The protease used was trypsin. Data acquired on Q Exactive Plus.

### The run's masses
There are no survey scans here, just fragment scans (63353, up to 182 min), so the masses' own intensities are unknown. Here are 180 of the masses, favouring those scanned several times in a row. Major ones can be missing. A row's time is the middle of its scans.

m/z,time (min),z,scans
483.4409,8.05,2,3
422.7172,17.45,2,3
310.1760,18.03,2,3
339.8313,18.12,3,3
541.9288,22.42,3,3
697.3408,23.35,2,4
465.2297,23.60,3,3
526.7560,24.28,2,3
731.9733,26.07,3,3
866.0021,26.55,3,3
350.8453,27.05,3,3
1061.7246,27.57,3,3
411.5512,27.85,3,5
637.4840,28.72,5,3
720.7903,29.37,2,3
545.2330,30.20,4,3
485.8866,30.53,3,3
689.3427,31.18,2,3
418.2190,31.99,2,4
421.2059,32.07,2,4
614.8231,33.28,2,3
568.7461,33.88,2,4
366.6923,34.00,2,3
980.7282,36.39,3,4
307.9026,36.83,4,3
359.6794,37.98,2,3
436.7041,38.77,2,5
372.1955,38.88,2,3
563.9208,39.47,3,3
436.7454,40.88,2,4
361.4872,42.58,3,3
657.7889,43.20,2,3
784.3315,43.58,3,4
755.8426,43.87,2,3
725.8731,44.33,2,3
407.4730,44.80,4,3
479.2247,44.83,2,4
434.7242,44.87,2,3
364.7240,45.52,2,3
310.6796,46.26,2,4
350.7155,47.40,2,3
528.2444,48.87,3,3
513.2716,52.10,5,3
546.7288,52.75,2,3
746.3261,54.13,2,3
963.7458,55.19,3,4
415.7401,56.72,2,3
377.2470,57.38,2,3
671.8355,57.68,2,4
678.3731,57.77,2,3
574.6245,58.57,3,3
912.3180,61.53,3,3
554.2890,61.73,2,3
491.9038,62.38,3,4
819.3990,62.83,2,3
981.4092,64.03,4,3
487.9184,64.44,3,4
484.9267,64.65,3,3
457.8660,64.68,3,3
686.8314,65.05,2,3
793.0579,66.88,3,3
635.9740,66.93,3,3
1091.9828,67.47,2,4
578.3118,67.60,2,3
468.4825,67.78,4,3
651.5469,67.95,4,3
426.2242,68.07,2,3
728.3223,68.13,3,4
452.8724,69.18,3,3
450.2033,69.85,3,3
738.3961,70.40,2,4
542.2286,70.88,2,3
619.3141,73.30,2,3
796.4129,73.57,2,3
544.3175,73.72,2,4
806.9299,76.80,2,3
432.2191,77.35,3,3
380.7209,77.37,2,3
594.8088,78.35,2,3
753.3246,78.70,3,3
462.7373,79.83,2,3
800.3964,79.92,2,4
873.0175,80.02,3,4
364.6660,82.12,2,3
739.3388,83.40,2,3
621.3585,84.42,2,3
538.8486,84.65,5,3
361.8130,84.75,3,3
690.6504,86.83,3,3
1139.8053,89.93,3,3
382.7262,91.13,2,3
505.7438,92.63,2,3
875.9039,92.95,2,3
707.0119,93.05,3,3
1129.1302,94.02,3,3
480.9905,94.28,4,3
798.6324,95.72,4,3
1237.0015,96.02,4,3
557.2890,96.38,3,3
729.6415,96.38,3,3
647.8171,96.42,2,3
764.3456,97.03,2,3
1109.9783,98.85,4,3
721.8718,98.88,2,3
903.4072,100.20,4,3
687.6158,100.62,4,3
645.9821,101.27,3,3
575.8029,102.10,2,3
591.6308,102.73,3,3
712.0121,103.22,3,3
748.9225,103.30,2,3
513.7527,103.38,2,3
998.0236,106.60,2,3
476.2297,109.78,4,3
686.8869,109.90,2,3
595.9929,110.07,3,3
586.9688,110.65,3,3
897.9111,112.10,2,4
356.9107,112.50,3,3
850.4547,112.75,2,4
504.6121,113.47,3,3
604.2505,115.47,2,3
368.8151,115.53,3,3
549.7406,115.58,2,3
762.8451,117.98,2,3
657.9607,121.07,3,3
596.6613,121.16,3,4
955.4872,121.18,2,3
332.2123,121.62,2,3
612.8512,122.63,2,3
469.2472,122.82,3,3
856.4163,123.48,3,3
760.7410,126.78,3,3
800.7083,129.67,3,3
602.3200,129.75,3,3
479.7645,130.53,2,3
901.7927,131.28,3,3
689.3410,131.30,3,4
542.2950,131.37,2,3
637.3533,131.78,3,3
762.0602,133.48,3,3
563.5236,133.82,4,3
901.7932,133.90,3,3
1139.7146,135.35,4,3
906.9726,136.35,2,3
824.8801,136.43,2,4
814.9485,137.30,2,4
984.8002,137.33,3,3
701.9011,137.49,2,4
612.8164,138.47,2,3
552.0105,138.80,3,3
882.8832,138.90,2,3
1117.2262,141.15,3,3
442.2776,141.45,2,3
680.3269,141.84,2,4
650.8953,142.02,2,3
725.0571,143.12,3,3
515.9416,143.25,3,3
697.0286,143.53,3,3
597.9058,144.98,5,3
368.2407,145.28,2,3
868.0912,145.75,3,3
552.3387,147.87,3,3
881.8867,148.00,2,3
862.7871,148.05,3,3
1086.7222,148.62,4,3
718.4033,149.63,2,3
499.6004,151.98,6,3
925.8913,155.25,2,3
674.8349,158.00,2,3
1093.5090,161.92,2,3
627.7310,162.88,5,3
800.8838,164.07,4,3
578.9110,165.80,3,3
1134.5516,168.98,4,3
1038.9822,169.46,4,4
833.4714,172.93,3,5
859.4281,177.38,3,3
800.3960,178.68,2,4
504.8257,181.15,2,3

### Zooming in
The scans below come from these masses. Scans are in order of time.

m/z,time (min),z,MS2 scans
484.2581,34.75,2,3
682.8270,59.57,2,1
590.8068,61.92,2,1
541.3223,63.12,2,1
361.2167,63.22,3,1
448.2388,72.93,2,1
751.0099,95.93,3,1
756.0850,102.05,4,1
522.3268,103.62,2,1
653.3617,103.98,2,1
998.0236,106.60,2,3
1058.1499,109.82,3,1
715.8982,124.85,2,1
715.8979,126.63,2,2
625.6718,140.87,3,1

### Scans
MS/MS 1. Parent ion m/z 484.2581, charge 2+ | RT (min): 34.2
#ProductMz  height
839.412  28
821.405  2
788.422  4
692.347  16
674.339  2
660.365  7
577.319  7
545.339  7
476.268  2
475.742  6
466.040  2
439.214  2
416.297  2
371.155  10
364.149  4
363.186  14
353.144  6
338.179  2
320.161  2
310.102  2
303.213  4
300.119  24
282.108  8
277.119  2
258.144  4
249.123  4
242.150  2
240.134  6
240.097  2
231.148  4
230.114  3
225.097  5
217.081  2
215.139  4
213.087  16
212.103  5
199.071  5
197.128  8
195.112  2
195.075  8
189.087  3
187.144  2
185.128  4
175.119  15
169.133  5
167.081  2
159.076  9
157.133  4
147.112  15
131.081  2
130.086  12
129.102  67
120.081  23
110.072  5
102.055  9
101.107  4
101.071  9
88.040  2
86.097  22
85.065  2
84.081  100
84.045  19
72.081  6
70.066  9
Rank 1: KFDTISEK
Match confidence: 99%
Could also be: none
Peak assignments: 147.11 -> y1, 363.19 -> y3, 476.27 -> y4, 577.32 -> y5, 692.35 -> y6, 839.41 -> y7, 821.41 -> b7, 129.10 -> y1-H2O, 130.09 -> y1-NH3, 258.14 -> y2-H2O, 101.11 -> a1, 475.74 -> p-NH3^2, 364.15 -> internal FDT, 84.05 -> Imm-E-H2O, 84.08 -> Imm-K-NH3, 86.10 -> Imm-L/I, 88.04 -> Imm-D, 102.06 -> Imm-E, 120.08 -> Imm-F

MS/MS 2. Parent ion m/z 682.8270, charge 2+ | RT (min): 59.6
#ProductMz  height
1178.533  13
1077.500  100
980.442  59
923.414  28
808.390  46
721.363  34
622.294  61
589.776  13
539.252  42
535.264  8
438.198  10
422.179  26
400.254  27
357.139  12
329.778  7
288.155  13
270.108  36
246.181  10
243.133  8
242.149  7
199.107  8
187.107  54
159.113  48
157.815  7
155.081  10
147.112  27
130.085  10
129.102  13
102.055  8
Rank 1: SVTPGDSVSLSC(cam)R
Match confidence: 99%
Could also be: none
Peak assignments: 422.18 -> y3, 535.26 -> y4, 622.29 -> y5, 721.36 -> y6, 808.39 -> y7, 923.41 -> y8, 980.44 -> y9, 1077.50 -> y10, 539.25 -> y10^2, 1178.53 -> y11, 589.78 -> y11^2, 187.11 -> b2, 288.16 -> b3, 159.11 -> a2, 155.08 -> internal PG, 199.11 -> internal TP, 270.11 -> internal PGD, 357.14 -> internal PGDS

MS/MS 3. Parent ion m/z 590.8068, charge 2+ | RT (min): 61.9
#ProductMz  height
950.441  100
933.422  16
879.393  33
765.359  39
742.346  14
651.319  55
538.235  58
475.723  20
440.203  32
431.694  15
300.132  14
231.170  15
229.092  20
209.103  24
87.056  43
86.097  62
Rank 1: AHGGTNINNAVL
Match confidence: 99%
Could also be: none
Peak assignments: 231.17 -> y2, 209.10 -> b2, 538.24 -> b6, 651.32 -> b7, 765.36 -> b8, 879.39 -> b9, 440.20 -> b9^2, 950.44 -> b10, 475.72 -> b10^2, 431.69 -> b9-NH3^2, 933.42 -> b10-NH3, 229.09 -> internal NN, 86.10 -> Imm-L/I, 87.06 -> Imm-N

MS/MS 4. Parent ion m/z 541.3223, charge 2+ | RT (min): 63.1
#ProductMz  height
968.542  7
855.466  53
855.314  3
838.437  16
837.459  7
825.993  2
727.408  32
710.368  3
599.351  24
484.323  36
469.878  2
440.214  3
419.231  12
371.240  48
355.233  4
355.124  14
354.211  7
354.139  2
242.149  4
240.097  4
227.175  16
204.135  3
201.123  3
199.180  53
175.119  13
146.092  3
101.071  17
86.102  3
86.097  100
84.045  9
Rank 1: IIQQDIPVR
Match confidence: 99%
Could also be: none
Peak assignments: 175.12 -> y1, 371.24 -> y3, 484.32 -> y4, 599.35 -> y5, 727.41 -> y6, 855.47 -> y7, 968.54 -> y8, 227.18 -> b2, 355.23 -> b3, 354.21 -> y3-NH3, 837.46 -> y7-H2O, 838.44 -> y7-NH3, 419.23 -> y7-H2O^2, 199.18 -> a2, 242.15 -> internal IQ, 84.05 -> Imm-Q-NH3, 86.10 -> Imm-L/I, 101.07 -> Imm-Q

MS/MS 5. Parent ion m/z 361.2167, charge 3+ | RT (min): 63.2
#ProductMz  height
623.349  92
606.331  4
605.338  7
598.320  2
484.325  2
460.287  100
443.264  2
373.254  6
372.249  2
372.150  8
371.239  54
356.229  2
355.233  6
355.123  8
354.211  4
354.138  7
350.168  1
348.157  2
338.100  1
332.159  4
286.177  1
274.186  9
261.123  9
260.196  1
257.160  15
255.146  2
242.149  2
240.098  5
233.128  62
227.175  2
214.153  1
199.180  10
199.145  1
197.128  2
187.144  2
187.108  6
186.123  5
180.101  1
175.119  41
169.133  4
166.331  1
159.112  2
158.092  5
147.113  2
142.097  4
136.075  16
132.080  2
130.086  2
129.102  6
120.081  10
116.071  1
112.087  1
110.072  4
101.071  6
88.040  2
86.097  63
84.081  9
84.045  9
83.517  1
Same neutral mass as scan 4, in a different charge state and at about the same time. Recurring here: scan 4's b2, b3, y1, y3 and y4.
Rank 1: IIQQDIPVR
Match confidence: 99%
Could also be: none
Peak assignments: 175.12 -> y1, 274.19 -> y2, 371.24 -> y3, 186.12 -> y3^2, 484.33 -> y4, 227.18 -> b2, 355.23 -> b3, 598.32 -> b5, 158.09 -> y1-NH3, 257.16 -> y2-NH3, 354.21 -> y3-NH3, 199.18 -> a2, 372.15 -> internal QQD, 84.05 -> Imm-Q-NH3, 86.10 -> Imm-L/I, 88.04 -> Imm-D, 101.07 -> Imm-Q, 112.09 -> Imm-R-NH3

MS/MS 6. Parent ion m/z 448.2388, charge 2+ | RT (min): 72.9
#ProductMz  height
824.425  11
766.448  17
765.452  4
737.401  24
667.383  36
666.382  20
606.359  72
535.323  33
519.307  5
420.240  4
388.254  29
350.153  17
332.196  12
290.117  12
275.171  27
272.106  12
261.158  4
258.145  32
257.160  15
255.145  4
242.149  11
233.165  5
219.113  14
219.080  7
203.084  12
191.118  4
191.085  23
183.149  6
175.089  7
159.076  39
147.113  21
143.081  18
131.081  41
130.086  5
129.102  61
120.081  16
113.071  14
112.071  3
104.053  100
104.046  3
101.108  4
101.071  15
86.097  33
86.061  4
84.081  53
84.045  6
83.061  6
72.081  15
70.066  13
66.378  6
Rank 1: ASMAFLQK
Match confidence: 99%
Could also be: none
Peak assignments: 147.11 -> y1, 275.17 -> y2, 388.25 -> y3, 535.32 -> y4, 606.36 -> y5, 737.40 -> y6, 824.43 -> y7, 159.08 -> b2, 290.12 -> b3, 129.10 -> y1-H2O, 130.09 -> y1-NH3, 257.16 -> y2-H2O, 258.15 -> y2-NH3, 272.11 -> b3-H2O, 131.08 -> a2, 175.09 -> internal MA-CO, 191.09 -> internal SM-CO, 191.12 -> internal AF-CO, 203.08 -> internal MA, 219.08 -> internal SM, 219.11 -> internal AF, 233.17 -> internal FL-CO, 242.15 -> internal LQ, 261.16 -> internal FL, 332.20 -> internal AFL, 350.15 -> internal MAF, 84.05 -> Imm-Q-NH3, 84.08 -> Imm-K-NH3, 86.10 -> Imm-L/I, 101.07 -> Imm-Q, 101.11 -> Imm-K, 104.05 -> Imm-M, 120.08 -> Imm-F

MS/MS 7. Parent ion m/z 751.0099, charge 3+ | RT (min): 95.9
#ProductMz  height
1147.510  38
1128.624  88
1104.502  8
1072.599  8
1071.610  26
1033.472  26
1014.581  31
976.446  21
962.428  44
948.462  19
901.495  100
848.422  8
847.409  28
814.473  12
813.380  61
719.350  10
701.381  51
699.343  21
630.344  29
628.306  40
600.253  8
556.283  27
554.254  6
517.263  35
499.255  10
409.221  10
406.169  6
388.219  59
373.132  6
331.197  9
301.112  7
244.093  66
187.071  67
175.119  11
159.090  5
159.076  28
Rank 1: RDNLEANYQNADQYFYAR
Match confidence: 99%
Could also be: none
Peak assignments: 175.12 -> y1, 409.22 -> y3, 556.28 -> y4, 719.35 -> y5, 847.41 -> y6, 962.43 -> y7, 1033.47 -> y8, 1147.51 -> y9, 499.26 -> b4, 628.31 -> b5, 699.34 -> b6, 813.38 -> b7, 976.45 -> b8, 1104.50 -> b9, 301.11 -> internal NAD, 406.17 -> internal NYQ

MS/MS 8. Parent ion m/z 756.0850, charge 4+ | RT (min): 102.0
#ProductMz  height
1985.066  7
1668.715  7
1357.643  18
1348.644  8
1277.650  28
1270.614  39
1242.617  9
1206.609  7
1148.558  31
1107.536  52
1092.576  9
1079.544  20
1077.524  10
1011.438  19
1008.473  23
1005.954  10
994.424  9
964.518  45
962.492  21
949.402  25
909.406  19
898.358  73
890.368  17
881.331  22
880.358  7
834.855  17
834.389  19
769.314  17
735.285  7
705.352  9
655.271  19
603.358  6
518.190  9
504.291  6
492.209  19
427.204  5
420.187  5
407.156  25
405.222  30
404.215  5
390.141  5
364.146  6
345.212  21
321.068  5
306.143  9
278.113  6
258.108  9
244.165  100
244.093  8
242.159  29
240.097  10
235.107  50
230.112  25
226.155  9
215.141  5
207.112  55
Rank 1: YAEQYNEILTQC(cam)C(cam)AEADKESC(cam)LTPK
Match confidence: 99%
Could also be: none
Peak assignments: 244.17 -> y2, 345.21 -> y3, 705.35 -> y6, 962.49 -> y8, 1077.52 -> y9, 1148.56 -> y10, 1348.64 -> y12, 1668.72 -> y14, 834.86 -> y14^2, 949.40 -> y16^2, 1005.95 -> y17^2, 235.11 -> b2, 364.15 -> b3, 492.21 -> b4, 655.27 -> b5, 769.31 -> b6, 898.36 -> b7, 1011.44 -> b8, 226.16 -> y2-H2O, 890.37 -> y15-NH3^2, 880.36 -> b7-H2O, 881.33 -> b7-NH3, 994.42 -> b8-NH3, 207.11 -> a2, 230.11 -> internal TQ, 240.10 -> internal EQ-H2O, 244.09 -> internal NE, 258.11 -> internal EQ, 278.11 -> internal YN, 321.07 -> internal C(cam)C(cam), 390.14 -> internal TQC(cam), 407.16 -> internal YNE

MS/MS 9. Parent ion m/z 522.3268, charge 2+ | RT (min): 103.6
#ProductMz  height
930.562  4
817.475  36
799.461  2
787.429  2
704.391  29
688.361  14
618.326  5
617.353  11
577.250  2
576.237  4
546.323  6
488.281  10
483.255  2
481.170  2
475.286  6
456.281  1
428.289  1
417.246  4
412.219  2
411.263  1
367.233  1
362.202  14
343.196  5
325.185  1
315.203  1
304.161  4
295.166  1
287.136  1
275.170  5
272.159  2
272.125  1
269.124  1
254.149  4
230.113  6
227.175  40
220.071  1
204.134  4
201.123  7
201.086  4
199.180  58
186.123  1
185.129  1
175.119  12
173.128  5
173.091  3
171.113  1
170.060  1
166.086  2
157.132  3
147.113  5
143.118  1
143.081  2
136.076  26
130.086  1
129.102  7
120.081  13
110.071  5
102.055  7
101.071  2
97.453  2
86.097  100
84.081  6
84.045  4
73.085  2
Rank 1: LLLSAALSAGK
Match confidence: 99%
Could also be: none
Peak assignments: 147.11 -> y1, 204.13 -> y2, 275.17 -> y3, 362.20 -> y4, 475.29 -> y5, 546.32 -> y6, 704.39 -> y8, 817.48 -> y9, 930.56 -> y10, 227.18 -> b2, 129.10 -> y1-H2O, 130.09 -> y1-NH3, 186.12 -> y2-H2O, 799.46 -> y9-H2O, 199.18 -> a2, 143.08 -> internal AA, 157.13 -> internal AL-CO, 173.13 -> internal LS-CO, 185.13 -> internal AL, 201.12 -> internal LS, 230.11 -> internal SAA, 254.15 -> internal LSA-H2O, 272.16 -> internal LSA, 343.20 -> internal LSAA, 84.08 -> Imm-K-NH3, 86.10 -> Imm-L/I

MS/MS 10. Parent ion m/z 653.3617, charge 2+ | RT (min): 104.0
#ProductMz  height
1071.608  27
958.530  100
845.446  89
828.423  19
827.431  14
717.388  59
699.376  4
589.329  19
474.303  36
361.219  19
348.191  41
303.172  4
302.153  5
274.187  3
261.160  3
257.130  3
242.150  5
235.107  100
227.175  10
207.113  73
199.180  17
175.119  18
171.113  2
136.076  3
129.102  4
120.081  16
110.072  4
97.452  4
Rank 1: SFIIQQDISVR
Match confidence: 99%
Could also be: none
Peak assignments: 175.12 -> y1, 274.19 -> y2, 361.22 -> y3, 474.30 -> y4, 845.45 -> y7, 958.53 -> y8, 1071.61 -> y9, 235.11 -> b2, 348.19 -> b3, 589.33 -> b5, 717.39 -> b6, 827.43 -> y7-H2O, 828.42 -> y7-NH3, 699.38 -> b6-H2O, 207.11 -> a2, 199.18 -> internal II-CO, 227.18 -> internal II, 242.15 -> internal IQ, 261.16 -> internal FI, 120.08 -> Imm-F

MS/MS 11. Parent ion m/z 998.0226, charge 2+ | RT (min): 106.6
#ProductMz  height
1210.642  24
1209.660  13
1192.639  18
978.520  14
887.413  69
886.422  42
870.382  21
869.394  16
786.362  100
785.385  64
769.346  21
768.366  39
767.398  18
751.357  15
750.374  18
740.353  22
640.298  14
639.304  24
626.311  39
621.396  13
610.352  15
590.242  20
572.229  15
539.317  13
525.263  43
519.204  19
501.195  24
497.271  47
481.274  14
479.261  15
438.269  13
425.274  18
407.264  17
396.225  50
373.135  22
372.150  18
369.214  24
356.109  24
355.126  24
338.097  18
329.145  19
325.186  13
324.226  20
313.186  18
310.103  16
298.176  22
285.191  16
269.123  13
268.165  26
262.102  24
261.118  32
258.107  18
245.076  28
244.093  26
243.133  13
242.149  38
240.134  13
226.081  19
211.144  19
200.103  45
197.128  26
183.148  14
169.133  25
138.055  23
Rank 1: none found

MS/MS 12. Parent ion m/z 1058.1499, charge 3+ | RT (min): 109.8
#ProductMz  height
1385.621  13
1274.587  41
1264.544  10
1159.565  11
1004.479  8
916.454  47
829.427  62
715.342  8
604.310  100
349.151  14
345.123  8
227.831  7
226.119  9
Rank 1: QGYVTNTGETSGSITC(cam)LQN(deam)GWSPQPSC(cam)IK picked at isotope +1
Match confidence: 60%
Could also be: none
Peak assignments: 604.31 -> y5, 829.43 -> y7, 916.45 -> y8, 1159.57 -> y10, 1274.59 -> y11, 349.15 -> b3, 715.34 -> y6-NH3, 1385.62 -> y12-NH3, 1264.54 -> b13-H2O, 226.12 -> internal PQ, 345.12 -> internal PSC(cam)

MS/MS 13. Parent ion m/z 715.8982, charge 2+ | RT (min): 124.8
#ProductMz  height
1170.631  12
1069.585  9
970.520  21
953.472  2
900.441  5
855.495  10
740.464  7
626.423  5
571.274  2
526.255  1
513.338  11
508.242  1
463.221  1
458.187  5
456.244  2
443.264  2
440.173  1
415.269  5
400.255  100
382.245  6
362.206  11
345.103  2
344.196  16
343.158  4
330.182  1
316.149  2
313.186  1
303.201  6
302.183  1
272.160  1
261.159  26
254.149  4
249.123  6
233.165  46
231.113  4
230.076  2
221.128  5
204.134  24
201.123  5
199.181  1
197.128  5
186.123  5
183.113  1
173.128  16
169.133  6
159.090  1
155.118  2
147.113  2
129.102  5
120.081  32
Rank 1: IFTVDN(deam)NLLPVGK
Match confidence: 95%
Could also be: IFTVDNN(deam)LLPVGK [5%]
Peak assignments (top candidate): 147.11 -> y1, 204.13 -> y2, 303.20 -> y3, 400.26 -> y4, 513.34 -> y5, 626.42 -> y6, 740.46 -> y7, 855.50 -> y8, 970.52 -> y9, 1069.59 -> y10, 1170.63 -> y11, 261.16 -> b2, 362.21 -> b3, 129.10 -> y1-H2O, 186.12 -> y2-H2O, 382.25 -> y4-H2O, 344.20 -> b3-H2O, 443.26 -> b4-H2O, 900.44 -> b8-H2O, 233.17 -> a2, 169.13 -> internal PV-CO, 173.13 -> internal TV-CO, 183.11 -> internal TV-H2O, 197.13 -> internal PV, 201.12 -> internal TV, 221.13 -> internal FT-CO, 230.08 -> internal N(deam)N, 231.11 -> internal FT-H2O, 249.12 -> internal FT, 254.15 -> internal PVG, 316.15 -> internal TVD, 343.16 -> internal N(deam)NL, 345.10 -> internal DN(deam)N, 456.24 -> internal N(deam)NLL, 458.19 -> internal DN(deam)NL, 120.08 -> Imm-F

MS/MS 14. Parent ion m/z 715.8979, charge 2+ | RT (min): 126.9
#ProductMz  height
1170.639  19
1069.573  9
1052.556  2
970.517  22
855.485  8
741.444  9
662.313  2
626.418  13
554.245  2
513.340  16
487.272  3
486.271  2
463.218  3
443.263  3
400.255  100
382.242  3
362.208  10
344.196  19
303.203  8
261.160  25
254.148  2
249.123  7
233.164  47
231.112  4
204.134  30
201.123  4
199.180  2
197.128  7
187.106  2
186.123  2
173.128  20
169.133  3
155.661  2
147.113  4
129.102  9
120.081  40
The same precursor as scan 13, but 2 min later. A modification may sit on another residue here, which would move the fragments between the two sites. Recurring here: that scan's y3, y4, y5, y6, y8, y9, y10 and y11.
Rank 1: IFTVDNN(deam)LLPVGK
Match confidence: 95%
Could also be: none
Peak assignments: 147.11 -> y1, 204.13 -> y2, 303.20 -> y3, 400.26 -> y4, 513.34 -> y5, 626.42 -> y6, 741.44 -> y7, 855.49 -> y8, 970.52 -> y9, 1069.57 -> y10, 1170.64 -> y11, 261.16 -> b2, 362.21 -> b3, 129.10 -> y1-H2O, 186.12 -> y2-H2O, 187.11 -> y2-NH3, 382.24 -> y4-H2O, 1052.56 -> y10-NH3, 344.20 -> b3-H2O, 443.26 -> b4-H2O, 233.16 -> a2, 169.13 -> internal PV-CO, 173.13 -> internal TV-CO, 197.13 -> internal PV, 201.12 -> internal TV, 231.11 -> internal FT-H2O, 249.12 -> internal FT, 254.15 -> internal PVG, 463.22 -> internal FTVD, 120.08 -> Imm-F

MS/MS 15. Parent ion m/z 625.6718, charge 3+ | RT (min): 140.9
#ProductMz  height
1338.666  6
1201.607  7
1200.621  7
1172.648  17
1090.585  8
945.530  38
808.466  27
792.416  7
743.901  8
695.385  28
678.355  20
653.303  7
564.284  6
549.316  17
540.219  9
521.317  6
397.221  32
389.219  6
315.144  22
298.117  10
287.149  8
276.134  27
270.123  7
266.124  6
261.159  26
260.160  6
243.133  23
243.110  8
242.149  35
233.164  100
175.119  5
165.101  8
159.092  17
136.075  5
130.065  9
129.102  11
Rank 1: IFQWQNIHLAGGLHQL
Match confidence: 99%
Could also be: none
Peak assignments: 260.16 -> y2, 397.22 -> y3, 695.39 -> y7, 808.47 -> y8, 945.53 -> y9, 1172.65 -> y11, 743.90 -> y13^2, 261.16 -> b2, 389.22 -> b3, 242.15 -> y2-H2O, 243.13 -> y2-NH3, 678.36 -> y7-NH3, 233.16 -> a2, 243.11 -> internal QN, 266.12 -> internal HQ, 276.13 -> internal FQ, 287.15 -> internal QW-CO, 315.14 -> internal QW, 159.09 -> Imm-W

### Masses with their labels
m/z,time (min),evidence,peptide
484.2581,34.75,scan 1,KFDTISEK
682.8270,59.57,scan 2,SVTPGDSVSLSC(cam)R
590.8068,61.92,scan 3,AHGGTNINNAVL
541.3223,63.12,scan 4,IIQQDIPVR
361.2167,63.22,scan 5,IIQQDIPVR
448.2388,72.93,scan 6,ASMAFLQK
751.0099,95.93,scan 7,RDNLEANYQNADQYFYAR
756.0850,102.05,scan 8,YAEQYNEILTQC(cam)C(cam)AEADKESC(cam)LTPK
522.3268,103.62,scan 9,LLLSAALSAGK
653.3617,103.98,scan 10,SFIIQQDISVR
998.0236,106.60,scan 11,unassigned
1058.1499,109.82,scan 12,QGYVTNTGETSGSITC(cam)LQN(deam)GWSPQPSC(cam)IK picked at isotope +1 (uncertain)
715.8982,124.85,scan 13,IFTVDN(deam)NLLPVGK (site uncertain)
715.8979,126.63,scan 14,IFTVDNN(deam)LLPVGK
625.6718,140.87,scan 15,IFQWQNIHLAGGLHQL